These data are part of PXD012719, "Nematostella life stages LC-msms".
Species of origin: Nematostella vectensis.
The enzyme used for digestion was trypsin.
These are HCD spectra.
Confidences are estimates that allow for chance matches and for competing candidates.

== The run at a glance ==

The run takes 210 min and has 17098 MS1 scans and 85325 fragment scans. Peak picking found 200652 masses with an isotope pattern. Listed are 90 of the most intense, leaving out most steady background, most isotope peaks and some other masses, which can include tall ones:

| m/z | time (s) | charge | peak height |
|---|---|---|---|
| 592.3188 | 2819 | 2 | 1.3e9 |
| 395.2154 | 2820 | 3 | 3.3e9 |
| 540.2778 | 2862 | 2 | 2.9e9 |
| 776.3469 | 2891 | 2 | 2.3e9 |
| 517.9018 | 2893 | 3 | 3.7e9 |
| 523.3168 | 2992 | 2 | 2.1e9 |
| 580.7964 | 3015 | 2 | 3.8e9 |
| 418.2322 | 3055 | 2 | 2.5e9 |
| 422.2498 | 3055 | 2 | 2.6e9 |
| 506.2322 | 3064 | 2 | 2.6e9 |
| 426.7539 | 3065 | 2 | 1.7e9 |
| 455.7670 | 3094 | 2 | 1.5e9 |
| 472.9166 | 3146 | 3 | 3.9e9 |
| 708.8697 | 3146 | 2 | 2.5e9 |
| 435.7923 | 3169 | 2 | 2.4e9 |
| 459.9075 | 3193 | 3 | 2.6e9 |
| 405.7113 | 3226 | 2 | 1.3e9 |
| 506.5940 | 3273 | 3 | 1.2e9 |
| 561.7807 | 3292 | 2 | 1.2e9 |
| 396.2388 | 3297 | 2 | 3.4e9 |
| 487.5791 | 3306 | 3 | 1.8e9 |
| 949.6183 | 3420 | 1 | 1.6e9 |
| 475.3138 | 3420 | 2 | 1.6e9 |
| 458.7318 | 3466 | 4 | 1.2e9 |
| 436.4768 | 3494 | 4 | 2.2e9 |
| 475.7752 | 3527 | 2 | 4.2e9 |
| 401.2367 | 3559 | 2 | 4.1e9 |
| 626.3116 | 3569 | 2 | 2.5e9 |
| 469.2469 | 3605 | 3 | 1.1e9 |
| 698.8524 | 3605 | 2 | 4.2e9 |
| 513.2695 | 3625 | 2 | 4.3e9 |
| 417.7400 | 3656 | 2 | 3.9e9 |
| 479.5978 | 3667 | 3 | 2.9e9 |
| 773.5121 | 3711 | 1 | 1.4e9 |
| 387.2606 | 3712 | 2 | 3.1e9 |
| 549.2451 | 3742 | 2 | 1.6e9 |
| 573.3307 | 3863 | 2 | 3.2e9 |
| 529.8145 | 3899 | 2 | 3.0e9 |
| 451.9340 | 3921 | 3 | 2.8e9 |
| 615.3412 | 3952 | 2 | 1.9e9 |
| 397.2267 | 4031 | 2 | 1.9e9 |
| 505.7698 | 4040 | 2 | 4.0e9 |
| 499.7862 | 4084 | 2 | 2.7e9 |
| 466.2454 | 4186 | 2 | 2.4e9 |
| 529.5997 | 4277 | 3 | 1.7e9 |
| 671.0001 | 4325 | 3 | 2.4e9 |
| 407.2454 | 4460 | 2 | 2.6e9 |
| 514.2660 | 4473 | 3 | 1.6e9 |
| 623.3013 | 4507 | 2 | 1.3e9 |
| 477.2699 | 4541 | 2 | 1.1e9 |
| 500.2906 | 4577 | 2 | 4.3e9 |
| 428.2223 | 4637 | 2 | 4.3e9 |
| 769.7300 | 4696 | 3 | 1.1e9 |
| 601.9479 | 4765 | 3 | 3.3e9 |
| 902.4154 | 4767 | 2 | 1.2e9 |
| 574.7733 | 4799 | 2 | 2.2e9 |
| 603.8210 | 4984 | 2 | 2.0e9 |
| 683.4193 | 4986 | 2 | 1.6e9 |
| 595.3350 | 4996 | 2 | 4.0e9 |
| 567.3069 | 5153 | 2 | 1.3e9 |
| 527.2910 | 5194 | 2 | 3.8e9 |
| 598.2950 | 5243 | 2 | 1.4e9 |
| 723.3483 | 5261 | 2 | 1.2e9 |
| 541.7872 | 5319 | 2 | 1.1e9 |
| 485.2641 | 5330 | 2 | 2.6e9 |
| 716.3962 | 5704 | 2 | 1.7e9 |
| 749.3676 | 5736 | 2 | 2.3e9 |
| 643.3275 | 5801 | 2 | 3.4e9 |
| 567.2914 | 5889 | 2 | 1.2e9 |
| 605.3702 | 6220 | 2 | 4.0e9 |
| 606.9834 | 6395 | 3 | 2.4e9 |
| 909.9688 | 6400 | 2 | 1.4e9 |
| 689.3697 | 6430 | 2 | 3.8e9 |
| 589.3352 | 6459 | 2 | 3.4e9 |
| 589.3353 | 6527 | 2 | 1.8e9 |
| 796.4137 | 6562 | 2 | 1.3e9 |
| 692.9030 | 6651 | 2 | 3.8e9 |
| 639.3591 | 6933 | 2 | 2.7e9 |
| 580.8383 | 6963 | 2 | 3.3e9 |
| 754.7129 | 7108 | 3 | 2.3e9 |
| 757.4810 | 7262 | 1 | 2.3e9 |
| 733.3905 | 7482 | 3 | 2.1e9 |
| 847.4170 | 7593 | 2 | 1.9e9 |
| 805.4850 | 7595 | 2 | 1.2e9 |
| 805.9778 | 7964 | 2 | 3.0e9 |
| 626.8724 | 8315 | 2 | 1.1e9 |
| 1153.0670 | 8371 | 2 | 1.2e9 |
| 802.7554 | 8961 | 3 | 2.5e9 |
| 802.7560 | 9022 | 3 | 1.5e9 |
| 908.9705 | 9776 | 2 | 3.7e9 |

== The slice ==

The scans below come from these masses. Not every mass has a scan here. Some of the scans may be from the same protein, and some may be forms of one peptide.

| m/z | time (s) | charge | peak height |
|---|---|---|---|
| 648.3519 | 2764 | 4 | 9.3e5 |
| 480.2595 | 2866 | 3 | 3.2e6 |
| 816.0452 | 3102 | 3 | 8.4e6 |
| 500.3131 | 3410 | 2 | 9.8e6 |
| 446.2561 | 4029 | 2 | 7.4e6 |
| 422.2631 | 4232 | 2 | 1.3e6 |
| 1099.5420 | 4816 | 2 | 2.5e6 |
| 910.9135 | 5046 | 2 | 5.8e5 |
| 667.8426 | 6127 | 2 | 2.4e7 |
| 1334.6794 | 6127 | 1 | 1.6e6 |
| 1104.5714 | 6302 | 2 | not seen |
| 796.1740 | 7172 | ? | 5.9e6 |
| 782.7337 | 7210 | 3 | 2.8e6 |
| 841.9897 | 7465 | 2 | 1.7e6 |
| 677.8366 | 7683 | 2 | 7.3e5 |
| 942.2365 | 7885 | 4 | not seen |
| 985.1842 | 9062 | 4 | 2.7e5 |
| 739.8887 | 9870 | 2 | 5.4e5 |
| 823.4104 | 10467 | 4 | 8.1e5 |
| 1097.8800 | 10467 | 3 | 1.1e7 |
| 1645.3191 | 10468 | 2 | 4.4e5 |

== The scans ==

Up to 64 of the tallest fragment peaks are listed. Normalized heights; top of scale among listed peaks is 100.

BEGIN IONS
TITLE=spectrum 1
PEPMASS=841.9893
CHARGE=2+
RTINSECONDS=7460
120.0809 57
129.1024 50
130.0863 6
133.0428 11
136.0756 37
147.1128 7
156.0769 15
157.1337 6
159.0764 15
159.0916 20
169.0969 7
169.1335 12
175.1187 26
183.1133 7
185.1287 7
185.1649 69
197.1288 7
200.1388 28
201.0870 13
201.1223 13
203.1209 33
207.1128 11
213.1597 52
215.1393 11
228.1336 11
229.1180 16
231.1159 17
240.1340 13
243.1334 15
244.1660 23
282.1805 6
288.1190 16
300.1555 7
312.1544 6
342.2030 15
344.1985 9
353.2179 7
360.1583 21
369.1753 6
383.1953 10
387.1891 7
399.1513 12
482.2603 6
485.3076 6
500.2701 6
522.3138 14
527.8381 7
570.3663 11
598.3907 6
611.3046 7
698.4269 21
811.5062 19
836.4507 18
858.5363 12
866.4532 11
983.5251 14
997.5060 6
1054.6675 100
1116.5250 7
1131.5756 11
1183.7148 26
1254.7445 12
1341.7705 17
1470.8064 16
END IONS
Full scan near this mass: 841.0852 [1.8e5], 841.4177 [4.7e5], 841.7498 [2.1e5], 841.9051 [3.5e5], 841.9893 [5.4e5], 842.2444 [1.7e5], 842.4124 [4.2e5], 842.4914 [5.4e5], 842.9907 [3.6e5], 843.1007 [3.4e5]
Possible identities:
* VLESAEPVFLLQLPK | high
Fragment ions: imm(F) (120.08), y1-H2O (129.10), y1-NH3 (130.09), y1 (147.11), internal SA (159.08), internal PV-CO (169.13), a2 (185.16), internal PV (197.13), internal AE (201.09), b2 (213.16), internal LE-CO (215.14), internal LE (243.13), y2 (244.17), internal ESA (288.12), b3 (342.20), internal PVF (344.20), b5-H2O (482.26), y4 (485.31), b5 (500.27), y9 2+ (527.84), internal PVFLL (570.37), y5 (598.39), b6-H2O (611.30), internal PVFLLQ (698.43), y7 (858.54), y9 (1054.67), y10 (1183.71), y11 (1254.74), y12 (1341.77), y13 (1470.81)

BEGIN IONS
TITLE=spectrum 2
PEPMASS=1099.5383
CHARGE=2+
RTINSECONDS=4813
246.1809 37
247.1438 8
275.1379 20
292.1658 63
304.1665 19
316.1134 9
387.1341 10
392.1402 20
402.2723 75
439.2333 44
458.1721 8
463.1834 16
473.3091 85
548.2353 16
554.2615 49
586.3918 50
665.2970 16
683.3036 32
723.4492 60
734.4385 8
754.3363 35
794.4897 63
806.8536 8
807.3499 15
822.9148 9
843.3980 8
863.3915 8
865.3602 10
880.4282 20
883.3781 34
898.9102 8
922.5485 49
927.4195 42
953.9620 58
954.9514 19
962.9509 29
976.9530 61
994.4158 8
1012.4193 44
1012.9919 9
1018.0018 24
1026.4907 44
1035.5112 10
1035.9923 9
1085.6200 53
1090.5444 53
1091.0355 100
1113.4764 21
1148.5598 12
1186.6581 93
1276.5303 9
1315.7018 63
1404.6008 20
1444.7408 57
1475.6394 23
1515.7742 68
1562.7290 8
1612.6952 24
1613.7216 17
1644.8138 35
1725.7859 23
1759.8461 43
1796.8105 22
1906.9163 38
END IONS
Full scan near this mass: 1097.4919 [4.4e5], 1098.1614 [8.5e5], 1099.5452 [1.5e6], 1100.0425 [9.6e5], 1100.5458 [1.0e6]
Possible identities:
* YKFDEAEETYQAHLAGVVK | high
Fragment ions: y2 (246.18), b2-NH3 (275.14), b2 (292.17), internal DEA (316.11), y4 (402.27), b3 (439.23), internal FDEA (463.18), y5 (473.31), b9-H2O 2+ (548.24), b4 (554.26), y6 (586.39), b5-H2O (665.30), b5 (683.30), y7 (723.45), b6 (754.34), y8 (794.49), b13 2+ (806.85), b13 2+ iso1 (807.35), y15 2+ (822.91), b14 2+ (863.39), y16 2+ (880.43), b7 (883.38), b15 2+ (898.91), y9 (922.55), b16 2+ (927.42), y17 2+ (953.96), b17 2+ (976.95), b8-H2O (994.42), b8 (1012.42), y18 2+ (1018.00), b18 2+ (1026.49), y10 (1085.62), prec-H2O 2+ (1090.54), prec-NH3 2+ (1091.04), b9 (1113.48), y11 (1186.66), b10 (1276.53), y12 (1315.70), b11 (1404.60), y13 (1444.74), b12 (1475.64), y14 (1515.77), b13 (1612.70), y15 (1644.81), b14 (1725.79), y16 (1759.85), b15 (1796.81), y17 (1906.92)

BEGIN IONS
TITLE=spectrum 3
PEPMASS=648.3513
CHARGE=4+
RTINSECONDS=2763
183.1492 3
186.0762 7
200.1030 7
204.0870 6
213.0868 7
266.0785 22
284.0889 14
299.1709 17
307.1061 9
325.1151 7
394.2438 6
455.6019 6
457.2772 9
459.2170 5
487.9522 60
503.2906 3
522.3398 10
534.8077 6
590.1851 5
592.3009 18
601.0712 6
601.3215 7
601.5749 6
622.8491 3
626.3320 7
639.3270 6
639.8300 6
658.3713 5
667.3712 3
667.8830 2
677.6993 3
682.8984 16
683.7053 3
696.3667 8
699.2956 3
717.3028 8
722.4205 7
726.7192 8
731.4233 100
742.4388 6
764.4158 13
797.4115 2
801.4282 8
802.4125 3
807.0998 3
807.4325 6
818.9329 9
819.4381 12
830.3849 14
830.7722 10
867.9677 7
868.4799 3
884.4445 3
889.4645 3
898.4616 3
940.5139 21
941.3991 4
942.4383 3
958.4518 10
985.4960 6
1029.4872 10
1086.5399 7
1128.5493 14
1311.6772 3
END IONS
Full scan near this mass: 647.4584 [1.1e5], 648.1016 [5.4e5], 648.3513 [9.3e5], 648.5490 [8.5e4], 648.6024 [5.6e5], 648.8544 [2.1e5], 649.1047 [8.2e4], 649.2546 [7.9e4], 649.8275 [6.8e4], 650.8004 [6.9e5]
Possible identities:
* VAQLEEGKSADPPAKKPEEKPAAAK via the M+1 peak | fairly high
Fragment ions: internal AQ (200.10), internal DP (213.09), b3 (299.17), b4-H2O (394.24), y13 3+ (455.60), y5 (457.28), y14 3+ (487.95), internal PPAKK (522.34), y10 2+ (534.81), y13 2+ (682.90), y20 3+ (683.71), y14-H2O 2+ (722.42), y21 3+ (726.72), y14 2+ (731.42), y22 3+ (764.42), y23 3+ (807.10), y23 3+ iso1 (807.43), y24 3+ (830.77), y17 2+ (867.97), y9 (940.51), b11 (1128.55)

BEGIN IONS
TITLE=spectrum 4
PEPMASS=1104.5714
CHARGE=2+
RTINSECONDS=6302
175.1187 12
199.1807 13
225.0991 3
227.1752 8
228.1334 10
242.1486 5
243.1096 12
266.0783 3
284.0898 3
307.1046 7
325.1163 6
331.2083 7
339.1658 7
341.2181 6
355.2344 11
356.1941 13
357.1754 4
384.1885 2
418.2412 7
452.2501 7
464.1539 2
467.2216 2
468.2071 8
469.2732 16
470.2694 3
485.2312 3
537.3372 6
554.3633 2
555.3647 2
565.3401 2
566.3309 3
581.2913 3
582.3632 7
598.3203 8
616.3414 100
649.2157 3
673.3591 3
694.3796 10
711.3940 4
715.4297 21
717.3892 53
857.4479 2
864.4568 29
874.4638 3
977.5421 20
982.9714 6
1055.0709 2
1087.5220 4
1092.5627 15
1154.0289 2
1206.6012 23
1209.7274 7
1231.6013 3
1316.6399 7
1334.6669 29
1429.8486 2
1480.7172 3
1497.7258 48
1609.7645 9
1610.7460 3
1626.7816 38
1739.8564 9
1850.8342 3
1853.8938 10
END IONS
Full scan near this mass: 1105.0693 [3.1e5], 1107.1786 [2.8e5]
Possible identities:
* ILQNLEYQNDLFTPTSGVR | high
Fragment ions: y1 (175.12), a2 (199.18), b2 (227.18), internal NL (228.13), internal LQ (242.15), internal QN (243.11), y3 (331.21), internal NLE-H2O (339.17), b3 (355.23), internal LQN (356.19), internal NLE (357.18), y4 (418.24), b4-NH3 (452.25), b4 (469.27), internal QNLE (485.23), a5 (554.36), b5-NH3 (565.34), b5 (582.36), y6-H2O (598.32), y6 (616.34), b6-NH3 (694.38), b6 (711.39), y7 (717.39), b7-NH3 (857.45), y8 (864.46), b7 (874.46), y9 (977.54), y17-NH3 2+ (982.97), y10 (1092.56), y11 (1206.60), b10 (1231.60), y12-H2O (1316.64), y12 (1334.67), y13-NH3 (1480.72), y13 (1497.73), y14-NH3 (1609.76), y14 (1626.78), y15 (1739.86), y16 (1853.89)

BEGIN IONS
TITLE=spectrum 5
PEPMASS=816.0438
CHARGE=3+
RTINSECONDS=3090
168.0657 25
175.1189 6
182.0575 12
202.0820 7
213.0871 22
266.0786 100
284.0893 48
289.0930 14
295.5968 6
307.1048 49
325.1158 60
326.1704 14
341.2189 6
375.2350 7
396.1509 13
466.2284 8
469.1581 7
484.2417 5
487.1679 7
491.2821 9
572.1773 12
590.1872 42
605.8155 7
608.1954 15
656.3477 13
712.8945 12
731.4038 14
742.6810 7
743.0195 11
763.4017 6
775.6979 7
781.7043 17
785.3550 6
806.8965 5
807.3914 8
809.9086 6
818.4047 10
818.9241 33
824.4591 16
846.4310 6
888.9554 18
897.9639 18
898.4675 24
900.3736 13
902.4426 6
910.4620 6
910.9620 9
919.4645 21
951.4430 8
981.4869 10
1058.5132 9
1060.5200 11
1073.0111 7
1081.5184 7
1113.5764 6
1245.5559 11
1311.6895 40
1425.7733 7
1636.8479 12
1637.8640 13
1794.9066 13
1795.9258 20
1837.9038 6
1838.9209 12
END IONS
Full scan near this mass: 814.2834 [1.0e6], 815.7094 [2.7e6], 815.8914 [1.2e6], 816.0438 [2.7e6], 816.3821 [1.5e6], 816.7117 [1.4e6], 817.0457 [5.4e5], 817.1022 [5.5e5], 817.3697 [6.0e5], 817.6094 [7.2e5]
Possible identities: none found

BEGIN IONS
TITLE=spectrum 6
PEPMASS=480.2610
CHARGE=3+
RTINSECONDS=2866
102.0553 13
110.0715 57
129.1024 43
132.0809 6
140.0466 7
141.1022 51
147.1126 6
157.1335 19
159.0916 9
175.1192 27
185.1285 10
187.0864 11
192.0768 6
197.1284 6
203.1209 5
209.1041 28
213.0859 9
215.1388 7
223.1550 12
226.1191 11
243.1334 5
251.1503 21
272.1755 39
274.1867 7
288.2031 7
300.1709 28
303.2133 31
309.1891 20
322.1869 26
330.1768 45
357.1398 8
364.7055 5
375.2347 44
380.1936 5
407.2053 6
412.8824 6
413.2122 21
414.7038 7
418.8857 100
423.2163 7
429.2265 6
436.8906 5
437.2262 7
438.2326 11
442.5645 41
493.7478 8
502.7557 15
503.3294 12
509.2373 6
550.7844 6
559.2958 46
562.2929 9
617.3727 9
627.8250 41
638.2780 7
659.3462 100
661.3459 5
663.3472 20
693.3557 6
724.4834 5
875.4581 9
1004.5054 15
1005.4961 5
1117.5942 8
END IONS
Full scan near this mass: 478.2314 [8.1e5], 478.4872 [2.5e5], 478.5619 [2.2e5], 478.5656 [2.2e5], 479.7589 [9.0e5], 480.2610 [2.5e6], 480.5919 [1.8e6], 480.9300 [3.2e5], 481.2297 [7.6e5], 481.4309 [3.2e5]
Possible identities:
* IAHLEEENKSLR | high
Fragment ions: imm(E) (102.06), imm(H) (110.07), a2 (157.13), y1 (175.12), b2 (185.13), y2 (288.20), y5 2+ (309.19), b3 (322.19), internal NKS (330.18), y6-H2O 2+ (364.71), y3 (375.23), internal HLE (380.19), y10 3+ (418.89), y7-H2O 2+ (429.23), y7 2+ (438.23), y11 3+ (442.56), y8-H2O 2+ (493.75), y8 2+ (502.76), y4 (503.33), internal HLEE (509.24), y9-NH3 2+ (550.78), y9 2+ (559.30), y5 (617.37), y10 2+ (627.83), y11 2+ (663.35), b6 (693.36), y7 (875.46), y8 (1004.51), y9 (1117.59)

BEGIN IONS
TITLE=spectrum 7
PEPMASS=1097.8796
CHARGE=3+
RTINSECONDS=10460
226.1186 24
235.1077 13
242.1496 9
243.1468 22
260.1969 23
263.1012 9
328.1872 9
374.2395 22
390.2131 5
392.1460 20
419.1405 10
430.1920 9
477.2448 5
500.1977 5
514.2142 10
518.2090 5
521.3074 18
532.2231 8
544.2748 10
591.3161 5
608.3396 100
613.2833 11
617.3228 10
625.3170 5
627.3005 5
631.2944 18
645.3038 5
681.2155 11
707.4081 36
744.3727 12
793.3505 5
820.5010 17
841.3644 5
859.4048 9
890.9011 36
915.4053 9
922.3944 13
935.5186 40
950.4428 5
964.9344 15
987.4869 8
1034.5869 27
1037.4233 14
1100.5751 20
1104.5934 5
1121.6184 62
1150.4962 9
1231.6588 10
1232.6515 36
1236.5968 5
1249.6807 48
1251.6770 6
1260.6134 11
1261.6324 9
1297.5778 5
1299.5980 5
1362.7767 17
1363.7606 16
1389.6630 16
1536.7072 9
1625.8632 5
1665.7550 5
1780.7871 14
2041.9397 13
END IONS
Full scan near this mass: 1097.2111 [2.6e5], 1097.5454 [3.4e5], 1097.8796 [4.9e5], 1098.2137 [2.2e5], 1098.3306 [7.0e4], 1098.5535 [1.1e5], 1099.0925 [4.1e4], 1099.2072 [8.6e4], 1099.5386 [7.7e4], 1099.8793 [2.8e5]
Possible identities:
* VSTDDLIDKLC[Carbamidomethyl]EFEDFIQSVDIVSFNKI via the M+2 peak | high
Fragment ions: internal SF (235.11), internal IQ (242.15), internal NK (243.15), y2 (260.20), internal DF (263.10), internal VDI (328.19), y3 (374.24), internal FNK (390.21), internal FED (392.15), internal STDD (419.14), internal QSVD (430.19), internal SFNK (477.24), b5-H2O (500.20), b5 (518.21), y4 (521.31), y5-NH3 (591.32), y5 (608.34), b6-H2O (613.28), b6 (631.29), y6 (707.41), b7 (744.37), b8 (859.40), b15 2+ (890.90), y8 (935.52), y9 (1034.59), b10 (1100.58), y10-NH3 (1104.59), y10 (1121.62), y11-H2O (1231.66), y11-NH3 (1232.65), y11 (1249.68), b11 (1260.61), b12 (1389.66), b14 (1665.76), b15 (1780.79)

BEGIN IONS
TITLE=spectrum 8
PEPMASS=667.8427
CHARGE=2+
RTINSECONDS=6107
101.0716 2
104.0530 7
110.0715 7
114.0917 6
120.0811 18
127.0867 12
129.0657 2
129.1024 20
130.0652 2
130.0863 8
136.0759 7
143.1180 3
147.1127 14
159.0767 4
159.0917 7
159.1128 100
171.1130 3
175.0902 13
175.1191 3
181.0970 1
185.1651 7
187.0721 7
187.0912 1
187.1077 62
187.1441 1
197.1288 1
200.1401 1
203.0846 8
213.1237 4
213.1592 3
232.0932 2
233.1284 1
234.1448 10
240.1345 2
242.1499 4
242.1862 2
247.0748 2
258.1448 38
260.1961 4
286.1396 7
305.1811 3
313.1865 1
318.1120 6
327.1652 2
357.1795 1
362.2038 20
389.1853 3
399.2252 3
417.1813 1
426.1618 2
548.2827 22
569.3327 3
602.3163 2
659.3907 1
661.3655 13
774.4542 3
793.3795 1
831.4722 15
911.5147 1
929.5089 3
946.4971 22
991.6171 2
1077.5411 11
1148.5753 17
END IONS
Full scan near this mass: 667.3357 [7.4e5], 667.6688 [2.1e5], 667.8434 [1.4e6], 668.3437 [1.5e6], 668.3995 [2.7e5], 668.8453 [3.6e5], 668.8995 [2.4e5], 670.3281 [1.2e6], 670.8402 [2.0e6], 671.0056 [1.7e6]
Possible identities:
* SVAMDGLLWGASK | high
Fragment ions: internal GA-CO (101.07), imm(M) (104.05), internal GA (129.07), y1-H2O (129.10), y1-NH3 (130.09), internal VA-CO (143.12), y1 (147.11), internal AS (159.08), imm(W) (159.09), a2 (159.11), internal VA (171.11), internal AM-CO (175.09), b2 (187.11), internal AM (203.08), y2 (234.14), b3-H2O (240.13), internal MD (247.07), b3 (258.14), internal DGL (286.14), y3 (305.18), internal AMD (318.11), y4 (362.20), b4 (389.19), internal DGLL (399.23), internal VAMD (417.18), y5 (548.28), y6 (661.37), y7 (774.45), y8 (831.47), y9 (946.50), y10 (1077.54), y11 (1148.58)

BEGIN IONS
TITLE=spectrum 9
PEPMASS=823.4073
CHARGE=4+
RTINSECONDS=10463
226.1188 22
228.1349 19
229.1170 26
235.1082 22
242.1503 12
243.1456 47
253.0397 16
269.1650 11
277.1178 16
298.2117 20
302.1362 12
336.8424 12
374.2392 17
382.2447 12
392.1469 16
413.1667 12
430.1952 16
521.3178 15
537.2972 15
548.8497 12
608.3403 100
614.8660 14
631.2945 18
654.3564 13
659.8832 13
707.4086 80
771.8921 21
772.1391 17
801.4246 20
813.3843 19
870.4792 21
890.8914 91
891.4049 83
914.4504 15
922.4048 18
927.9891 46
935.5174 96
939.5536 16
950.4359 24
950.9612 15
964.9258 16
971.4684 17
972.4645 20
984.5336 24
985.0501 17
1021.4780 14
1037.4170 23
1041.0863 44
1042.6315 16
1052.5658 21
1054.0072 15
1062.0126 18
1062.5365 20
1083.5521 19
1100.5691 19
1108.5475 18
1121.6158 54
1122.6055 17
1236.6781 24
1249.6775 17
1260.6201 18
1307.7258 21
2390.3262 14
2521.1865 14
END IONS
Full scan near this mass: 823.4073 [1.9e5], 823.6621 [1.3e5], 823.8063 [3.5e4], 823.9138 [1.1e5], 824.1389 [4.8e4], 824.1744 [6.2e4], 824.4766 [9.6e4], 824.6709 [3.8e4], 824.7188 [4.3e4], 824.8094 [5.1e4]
Possible identities:
* VSTDDLIDKLC[Carbamidomethyl]EFEDFIQSVDIVSFNKI via the M+1 peak | fairly high
Fragment ions: internal SVD (302.14), y3 (374.24), internal FED (392.15), internal QSVD (430.20), y4 (521.32), y5 (608.34), b6 (631.29), y6 (707.41), b15 2+ (890.89), y8 (935.52), b10-NH3 (1083.55), b10 (1100.57), y10 (1121.62), y11 (1249.68), b11 (1260.62)

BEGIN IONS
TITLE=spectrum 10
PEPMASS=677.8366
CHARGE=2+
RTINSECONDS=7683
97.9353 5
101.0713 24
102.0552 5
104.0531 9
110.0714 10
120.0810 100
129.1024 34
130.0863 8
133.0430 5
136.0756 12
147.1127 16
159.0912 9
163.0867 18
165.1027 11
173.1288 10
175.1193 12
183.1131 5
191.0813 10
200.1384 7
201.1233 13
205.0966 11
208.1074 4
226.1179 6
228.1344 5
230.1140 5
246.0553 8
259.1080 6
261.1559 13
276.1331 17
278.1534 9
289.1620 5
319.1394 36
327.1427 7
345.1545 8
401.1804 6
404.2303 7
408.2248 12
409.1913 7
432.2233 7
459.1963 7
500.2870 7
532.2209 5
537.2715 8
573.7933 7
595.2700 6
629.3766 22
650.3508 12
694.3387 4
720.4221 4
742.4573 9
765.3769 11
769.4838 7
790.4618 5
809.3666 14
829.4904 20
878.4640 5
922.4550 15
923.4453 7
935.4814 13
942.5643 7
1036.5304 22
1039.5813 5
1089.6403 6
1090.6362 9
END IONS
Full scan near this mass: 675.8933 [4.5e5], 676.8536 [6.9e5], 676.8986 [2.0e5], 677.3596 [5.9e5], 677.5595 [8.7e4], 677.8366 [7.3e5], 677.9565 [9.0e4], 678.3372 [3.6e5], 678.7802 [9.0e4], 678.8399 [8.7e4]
Possible identities:
* FGNLIDVWMMK via the M+1 peak | high
Fragment ions: imm(M) (104.05), imm(F) (120.08), y1-H2O (129.10), y1-NH3 (130.09), y1 (147.11), imm(W) (159.09), b2 (205.10), y2 (278.15), b3 (319.14), internal DVW (401.18), a4 (404.23), y3 (409.19), b4 (432.22), internal DVWM (532.22), y4 (595.27), y5 (694.34), y6 (809.37), y7 (922.46)

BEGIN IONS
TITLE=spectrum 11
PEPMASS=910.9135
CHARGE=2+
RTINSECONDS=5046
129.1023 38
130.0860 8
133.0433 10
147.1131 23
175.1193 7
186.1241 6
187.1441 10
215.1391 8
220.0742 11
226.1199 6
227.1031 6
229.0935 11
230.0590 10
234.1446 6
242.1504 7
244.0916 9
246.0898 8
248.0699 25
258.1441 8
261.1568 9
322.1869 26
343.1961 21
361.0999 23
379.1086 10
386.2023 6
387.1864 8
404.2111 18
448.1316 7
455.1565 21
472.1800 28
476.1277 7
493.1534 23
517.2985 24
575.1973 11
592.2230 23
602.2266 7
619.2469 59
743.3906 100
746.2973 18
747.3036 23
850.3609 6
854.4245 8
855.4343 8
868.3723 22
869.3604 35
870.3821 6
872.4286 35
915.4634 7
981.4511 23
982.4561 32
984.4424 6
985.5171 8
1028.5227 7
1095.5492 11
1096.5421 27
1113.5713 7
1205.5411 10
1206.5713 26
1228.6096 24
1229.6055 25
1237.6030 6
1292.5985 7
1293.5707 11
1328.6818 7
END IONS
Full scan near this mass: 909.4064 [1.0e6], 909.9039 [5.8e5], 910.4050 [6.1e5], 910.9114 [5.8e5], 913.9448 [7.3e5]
Possible identities:
* C[Carbamidomethyl]SMNVDQLEPELQEK via the M+1 peak | high
Fragment ions: y1-H2O (129.10), y1-NH3 (130.09), a1 (133.04), y1 (147.11), a2 (220.07), internal EP (227.10), b2-H2O (230.06), internal QL (242.15), internal DQ (244.09), internal MN (246.09), b2 (248.07), y2-H2O (258.14), b3-H2O (361.10), b3 (379.11), y3-H2O (386.20), y3-NH3 (387.19), y3 (404.21), b4-NH3 (476.13), b4 (493.15), y4 (517.30), b5-NH3 (575.20), b5 (592.22), y6 (743.39), y7-H2O (854.42), y7-H2O iso1 (855.43), y7 (872.43), y8 (985.52), y9-H2O (1095.55), y9-NH3 (1096.54), y9 (1113.57), y10 (1228.61), y10 iso1 (1229.61)

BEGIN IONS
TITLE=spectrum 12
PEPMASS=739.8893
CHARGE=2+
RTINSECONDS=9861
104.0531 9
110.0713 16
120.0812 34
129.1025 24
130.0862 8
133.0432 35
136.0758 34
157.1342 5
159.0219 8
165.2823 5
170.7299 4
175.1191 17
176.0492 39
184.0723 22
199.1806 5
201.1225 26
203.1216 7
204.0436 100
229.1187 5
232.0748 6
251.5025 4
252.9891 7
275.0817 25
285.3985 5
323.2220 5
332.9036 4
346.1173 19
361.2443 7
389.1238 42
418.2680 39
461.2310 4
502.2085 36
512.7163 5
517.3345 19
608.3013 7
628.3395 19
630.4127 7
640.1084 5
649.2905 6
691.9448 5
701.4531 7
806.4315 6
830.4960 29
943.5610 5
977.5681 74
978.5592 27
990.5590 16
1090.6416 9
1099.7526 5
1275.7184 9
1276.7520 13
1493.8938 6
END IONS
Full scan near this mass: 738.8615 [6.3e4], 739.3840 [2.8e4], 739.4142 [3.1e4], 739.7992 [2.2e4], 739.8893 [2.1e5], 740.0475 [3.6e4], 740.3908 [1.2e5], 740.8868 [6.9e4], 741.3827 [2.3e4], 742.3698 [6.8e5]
Possible identities:
* [Carbamyl]-C[Carbamidomethyl]ANIFEALVGTLK | fairly high
Fragment ions: imm(F) (120.08), y1-H2O (129.10), y1-NH3 (130.09), imm(C(cam)) (133.04), a1 (176.05), b1 (204.04), b2 (275.08), y3 (361.24), b3 (389.12), y4 (418.27), b4 (502.21), y5 (517.33), y6 (630.41), y7 (701.45), y8 (830.50), y9 (977.57), y10 (1090.64), y12 (1275.72)

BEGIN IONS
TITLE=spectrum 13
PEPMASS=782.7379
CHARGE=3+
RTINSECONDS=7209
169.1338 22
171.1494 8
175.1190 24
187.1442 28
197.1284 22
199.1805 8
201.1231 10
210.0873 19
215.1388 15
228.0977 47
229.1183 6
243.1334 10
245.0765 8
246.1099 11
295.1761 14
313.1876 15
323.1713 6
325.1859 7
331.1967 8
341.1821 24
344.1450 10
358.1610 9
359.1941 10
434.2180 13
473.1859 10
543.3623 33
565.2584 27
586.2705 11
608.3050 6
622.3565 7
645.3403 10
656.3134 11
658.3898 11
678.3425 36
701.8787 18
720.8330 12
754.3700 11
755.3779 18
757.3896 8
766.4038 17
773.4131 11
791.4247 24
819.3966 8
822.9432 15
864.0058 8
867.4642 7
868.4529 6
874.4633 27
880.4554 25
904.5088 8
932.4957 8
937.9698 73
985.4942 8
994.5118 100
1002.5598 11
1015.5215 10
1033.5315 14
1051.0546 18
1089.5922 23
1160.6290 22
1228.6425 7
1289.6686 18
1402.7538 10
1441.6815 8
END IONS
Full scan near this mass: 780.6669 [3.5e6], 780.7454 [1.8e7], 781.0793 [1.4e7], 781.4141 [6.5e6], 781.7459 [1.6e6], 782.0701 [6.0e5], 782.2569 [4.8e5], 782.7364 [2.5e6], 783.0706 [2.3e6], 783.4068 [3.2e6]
Possible identities:
* GSTILDDLELEASKTDDGVVIR | high
Fragment ions: y1 (175.12), internal TI-CO (187.14), internal TI-H2O (197.13), internal LD-CO (201.12), internal TI (215.14), b3-H2O (228.10), internal LD (229.12), internal LE (243.13), b3 (246.11), a4 (331.20), b4-H2O (341.18), internal LDD (344.15), internal DLE (358.16), b4 (359.19), internal DDLE (473.19), y5 (543.36), y12 2+ (645.34), y6 (658.39), y13 2+ (701.88), y14-H2O 2+ (757.39), y14 2+ (766.40), y7 (773.41), y15 2+ (822.94), y8 (874.46), y16 2+ (880.46), y17 2+ (937.97), y18 2+ (994.51), y9 (1002.56), y19 2+ (1051.05), y10 (1089.59), y11 (1160.63), y12 (1289.67), y13 (1402.75)

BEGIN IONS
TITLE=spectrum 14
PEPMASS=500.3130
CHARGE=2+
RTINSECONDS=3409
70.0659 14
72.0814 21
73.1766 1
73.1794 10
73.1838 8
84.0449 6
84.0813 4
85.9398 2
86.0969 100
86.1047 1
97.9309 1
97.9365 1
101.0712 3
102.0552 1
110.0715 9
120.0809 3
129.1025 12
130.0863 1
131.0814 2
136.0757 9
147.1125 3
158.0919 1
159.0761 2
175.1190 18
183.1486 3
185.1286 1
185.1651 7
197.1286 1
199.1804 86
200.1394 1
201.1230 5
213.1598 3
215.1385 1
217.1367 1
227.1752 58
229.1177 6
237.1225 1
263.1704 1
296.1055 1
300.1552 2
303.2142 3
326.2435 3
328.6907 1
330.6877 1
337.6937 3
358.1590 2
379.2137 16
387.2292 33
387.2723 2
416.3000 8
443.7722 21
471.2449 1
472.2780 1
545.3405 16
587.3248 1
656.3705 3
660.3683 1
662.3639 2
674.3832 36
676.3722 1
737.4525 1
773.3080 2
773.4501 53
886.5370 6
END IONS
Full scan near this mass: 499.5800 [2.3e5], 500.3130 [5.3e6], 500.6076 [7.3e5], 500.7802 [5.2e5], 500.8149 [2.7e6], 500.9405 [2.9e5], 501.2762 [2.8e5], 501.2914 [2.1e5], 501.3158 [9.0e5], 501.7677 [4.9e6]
Possible identities:
* LLVEELKR | high
Fragment ions: imm(V) (72.08), imm(E-H2O) (84.04), imm(K-NH3) (84.08), imm(L/I) (86.10), imm(E) (102.06), y1-NH3 (158.09), y1 (175.12), internal LV-CO (185.17), a2 (199.18), internal VE-CO (201.12), internal LV (213.16), b2 (227.18), internal VE (229.12), y2 (303.21), b3 (326.24), y5-H2O 2+ (328.69), y5 2+ (337.69), internal VEE (358.16), y6 2+ (387.23), y3 (416.30), y7 2+ (443.77), internal LVEE (471.24), y4 (545.34), y5-H2O (656.37), y5 (674.38), y6 (773.45), y7 (886.54)

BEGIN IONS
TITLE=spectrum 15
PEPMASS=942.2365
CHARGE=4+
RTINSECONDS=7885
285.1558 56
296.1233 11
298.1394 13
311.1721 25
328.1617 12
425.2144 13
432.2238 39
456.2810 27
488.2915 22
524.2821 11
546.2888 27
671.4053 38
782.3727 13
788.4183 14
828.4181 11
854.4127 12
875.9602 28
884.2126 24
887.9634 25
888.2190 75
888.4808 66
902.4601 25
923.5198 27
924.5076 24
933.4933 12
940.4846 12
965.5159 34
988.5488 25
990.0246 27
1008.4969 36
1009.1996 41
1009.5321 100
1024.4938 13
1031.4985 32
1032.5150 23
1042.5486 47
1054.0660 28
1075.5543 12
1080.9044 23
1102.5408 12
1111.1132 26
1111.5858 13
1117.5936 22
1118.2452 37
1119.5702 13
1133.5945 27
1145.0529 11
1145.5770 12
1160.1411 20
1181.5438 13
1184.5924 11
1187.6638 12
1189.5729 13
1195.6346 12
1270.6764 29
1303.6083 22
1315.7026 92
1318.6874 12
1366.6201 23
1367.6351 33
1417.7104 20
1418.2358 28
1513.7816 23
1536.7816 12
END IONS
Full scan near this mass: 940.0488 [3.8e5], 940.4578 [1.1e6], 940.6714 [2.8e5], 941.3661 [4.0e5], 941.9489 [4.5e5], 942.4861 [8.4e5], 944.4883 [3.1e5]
Possible identities:
* ESPVNN[Deamidated]VMFLDEAVIKVEPALSQHESLNFPVGVR | very low
* ESPVN[Deamidated]NVMFLDEAVIKVEPALSQHESLNFPVGVR | very low
* ESPVNNVMFLDEAVIKVEPALSQHESLNFPVGVR via the M+1 peak | very low
Fragment ions, taking the likeliest candidate: b3-H2O (296.12), y16 2+ (875.96), y32 4+ (888.22), y17 2+ (940.48), y26 3+ (965.52), y9 (988.55), y18 2+ (990.02), b18 2+ (1008.50), y27 3+ (1009.20), y27 3+ iso1 (1009.53), b28 3+ (1031.50), y19 2+ (1054.07), y10 (1117.59), y21 2+ (1160.14)

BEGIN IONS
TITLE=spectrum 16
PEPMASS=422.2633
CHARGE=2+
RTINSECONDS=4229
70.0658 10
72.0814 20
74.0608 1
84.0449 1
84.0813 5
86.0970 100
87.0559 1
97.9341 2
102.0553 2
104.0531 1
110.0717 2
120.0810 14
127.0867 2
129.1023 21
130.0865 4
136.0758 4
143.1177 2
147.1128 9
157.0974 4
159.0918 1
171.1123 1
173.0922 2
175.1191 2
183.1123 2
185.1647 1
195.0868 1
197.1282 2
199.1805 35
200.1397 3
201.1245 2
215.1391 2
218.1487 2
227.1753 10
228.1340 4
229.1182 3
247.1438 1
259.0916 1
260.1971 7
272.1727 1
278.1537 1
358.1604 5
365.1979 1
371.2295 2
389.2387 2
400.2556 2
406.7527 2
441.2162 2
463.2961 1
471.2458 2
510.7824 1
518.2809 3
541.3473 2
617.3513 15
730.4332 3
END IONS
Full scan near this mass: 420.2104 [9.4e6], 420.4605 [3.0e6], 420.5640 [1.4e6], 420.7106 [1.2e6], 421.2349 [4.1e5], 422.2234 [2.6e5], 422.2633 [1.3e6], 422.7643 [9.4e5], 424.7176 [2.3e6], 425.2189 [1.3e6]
Against scan 14, the neutral mass is about 156.10 Da lighter. Recurring here: that scan's b2. Shifted by that mass: scan 14's y2 to 147.11 (y1 here), y3 to 260.20 (y2 here), y4 to 389.24 (y3 here), y5 to 518.28 (y4 here), y6 to 617.35 (y5 here).
Possible identities:
* LLVEELK | high
Fragment ions: imm(V) (72.08), imm(E-H2O) (84.04), imm(K-NH3) (84.08), imm(L/I) (86.10), imm(E) (102.06), y1-H2O (129.10), y1-NH3 (130.09), y1 (147.11), a2 (199.18), internal VE-CO (201.12), b2 (227.18), internal VE (229.12), internal EE (259.09), y2 (260.20), internal VEE (358.16), y3-H2O (371.23), y3 (389.24), internal LVEE (471.25), y4 (518.28), y5 (617.35), y6 (730.43)

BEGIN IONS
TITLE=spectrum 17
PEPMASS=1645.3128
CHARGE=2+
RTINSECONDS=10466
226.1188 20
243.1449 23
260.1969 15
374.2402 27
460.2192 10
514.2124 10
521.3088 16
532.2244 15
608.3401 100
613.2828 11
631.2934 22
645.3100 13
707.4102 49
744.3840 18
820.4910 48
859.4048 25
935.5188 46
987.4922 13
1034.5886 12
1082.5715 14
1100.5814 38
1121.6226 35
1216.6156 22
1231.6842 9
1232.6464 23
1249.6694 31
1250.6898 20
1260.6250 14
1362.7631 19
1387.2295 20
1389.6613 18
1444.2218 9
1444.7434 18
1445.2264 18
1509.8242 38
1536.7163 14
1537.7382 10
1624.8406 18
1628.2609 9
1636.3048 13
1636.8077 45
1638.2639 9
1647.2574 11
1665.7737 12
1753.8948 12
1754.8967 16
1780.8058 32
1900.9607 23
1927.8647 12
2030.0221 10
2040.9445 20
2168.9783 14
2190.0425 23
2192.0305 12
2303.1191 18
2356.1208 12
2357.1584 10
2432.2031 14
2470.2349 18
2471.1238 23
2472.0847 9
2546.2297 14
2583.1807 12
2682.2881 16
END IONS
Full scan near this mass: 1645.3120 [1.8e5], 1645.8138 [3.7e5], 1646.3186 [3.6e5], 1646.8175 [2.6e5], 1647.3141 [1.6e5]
Possible identities:
* VSTDDLIDKLC[Carbamidomethyl]EFEDFIQSVDIVSFNKI | high
Fragment ions: internal NK (243.14), y2 (260.20), y3 (374.24), y4 (521.31), y5 (608.34), b6-H2O (613.28), b6 (631.29), y6 (707.41), b7 (744.38), y7 (820.49), b8 (859.40), y8 (935.52), b9 (987.49), y9 (1034.59), b10-H2O (1082.57), b10 (1100.58), y10 (1121.62), y11-H2O (1231.68), y11-NH3 (1232.65), y11 (1249.67), b11 (1260.63), y12 (1362.76), b12 (1389.66), y24 2+ (1444.22), y13 (1509.82), b13 (1536.72), y14 (1624.84), prec-H2O 2+ (1636.30), prec-NH3 2+ (1636.81), b14 (1665.77), y15 (1753.89), y15 iso1 (1754.90), b15 (1780.81), y16 (1900.96), b16 (1927.86), y17 (2030.02), b17 (2040.94), b18 (2168.98), y18 (2190.04), y19 (2303.12), y21 (2546.23), b22 (2583.18), b23 (2682.29)

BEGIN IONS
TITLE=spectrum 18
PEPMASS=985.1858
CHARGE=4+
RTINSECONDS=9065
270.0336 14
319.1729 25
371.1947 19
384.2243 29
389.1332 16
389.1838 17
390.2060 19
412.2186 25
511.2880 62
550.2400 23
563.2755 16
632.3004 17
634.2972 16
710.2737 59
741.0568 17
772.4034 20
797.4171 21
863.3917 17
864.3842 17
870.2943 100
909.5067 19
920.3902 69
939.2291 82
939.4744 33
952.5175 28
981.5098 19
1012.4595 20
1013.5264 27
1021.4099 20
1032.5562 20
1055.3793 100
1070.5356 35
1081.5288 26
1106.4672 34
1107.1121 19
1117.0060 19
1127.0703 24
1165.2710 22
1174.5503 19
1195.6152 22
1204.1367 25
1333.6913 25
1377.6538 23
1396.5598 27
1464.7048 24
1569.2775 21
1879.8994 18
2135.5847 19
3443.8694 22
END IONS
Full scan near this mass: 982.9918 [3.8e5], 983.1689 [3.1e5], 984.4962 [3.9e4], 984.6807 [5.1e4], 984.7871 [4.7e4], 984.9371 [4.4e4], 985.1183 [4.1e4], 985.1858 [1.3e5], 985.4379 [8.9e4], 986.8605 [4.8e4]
Possible identities: none found

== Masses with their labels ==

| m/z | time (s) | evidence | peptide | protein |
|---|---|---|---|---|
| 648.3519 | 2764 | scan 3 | VAQLEEGKSADPPAKKPEEKPAAAK via the M+1 peak | Elongation factor 1-delta (A7SYL3) |
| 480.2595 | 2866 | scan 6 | IAHLEEENKSLR | Elongation factor 1-delta (A7SYL3) |
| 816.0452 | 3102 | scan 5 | no label | - |
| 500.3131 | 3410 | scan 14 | LLVEELKR | v1g158749 |
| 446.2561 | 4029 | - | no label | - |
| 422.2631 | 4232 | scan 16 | LLVEELK | v1g158749 |
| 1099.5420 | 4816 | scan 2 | YKFDEAEETYQAHLAGVVK | Elongation factor 1-delta (A7SYL3) |
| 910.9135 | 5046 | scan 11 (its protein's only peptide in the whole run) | C[Carbamidomethyl]SMNVDQLEPELQEK via the M+1 peak | Sidoreflexin (A7SPX2) (rests on one peptide) |
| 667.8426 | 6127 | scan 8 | SVAMDGLLWGASK | Elongation factor 1-delta (A7SYL3) |
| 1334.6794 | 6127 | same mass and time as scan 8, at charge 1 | SVAMDGLLWGASK | Elongation factor 1-delta (A7SYL3) |
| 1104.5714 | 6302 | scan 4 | ILQNLEYQNDLFTPTSGVR | Cadherin domain-containing protein (A7S7D3) |
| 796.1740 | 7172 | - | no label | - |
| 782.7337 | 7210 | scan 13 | GSTILDDLELEASKTDDGVVIR | Cadherin domain-containing protein (A7S7D3) |
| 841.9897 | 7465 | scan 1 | VLESAEPVFLLQLPK | Uncharacterized protein (A7SF37) |
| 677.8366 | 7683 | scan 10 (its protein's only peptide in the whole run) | FGNLIDVWMMK via the M+1 peak | RRM domain-containing protein (A7RXI1) (rests on one peptide) |
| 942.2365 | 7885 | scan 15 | ESPVNN[Deamidated]VMFLDEAVIKVEPALSQHESLNFPVGVR (only a guess) | Cadherin domain-containing protein (A7S7D3), if the peptide is right |
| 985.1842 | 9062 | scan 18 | no label | - |
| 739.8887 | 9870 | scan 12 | [Carbamyl]-C[Carbamidomethyl]ANIFEALVGTLK | v1g158749 |
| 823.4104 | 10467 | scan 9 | VSTDDLIDKLC[Carbamidomethyl]EFEDFIQSVDIVSFNKI via the M+1 peak | Elongation factor 1-delta (A7SYL3) |
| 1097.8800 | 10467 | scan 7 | VSTDDLIDKLC[Carbamidomethyl]EFEDFIQSVDIVSFNKI via the M+2 peak | Elongation factor 1-delta (A7SYL3) |
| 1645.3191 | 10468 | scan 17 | VSTDDLIDKLC[Carbamidomethyl]EFEDFIQSVDIVSFNKI | Elongation factor 1-delta (A7SYL3) |

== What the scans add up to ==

- Scans 2, 3, 6, 7, 8, 9 and 17: 5 peptides of Elongation factor 1-delta (NEMVEDRAFT_v1g219557, A7SYL3). These scans cover residues 10-28, 79-90, 107-131, 203-215 and 237-264 of its 264 residues.
- Scans 4 and 13: 2 peptides of Cadherin domain-containing protein (NEMVEDRAFT_v1g167342, A7S7D3). These scans cover residues 670-688 and 790-811 of its 1003 residues. Scan 15 may belong here too.
- Scans 12, 14 and 16: 3 peptides of Costars family protein v1g158749 (v1g158749, A7RHL5). These scans cover residues 9-16 and 39-51 of its 82 residues.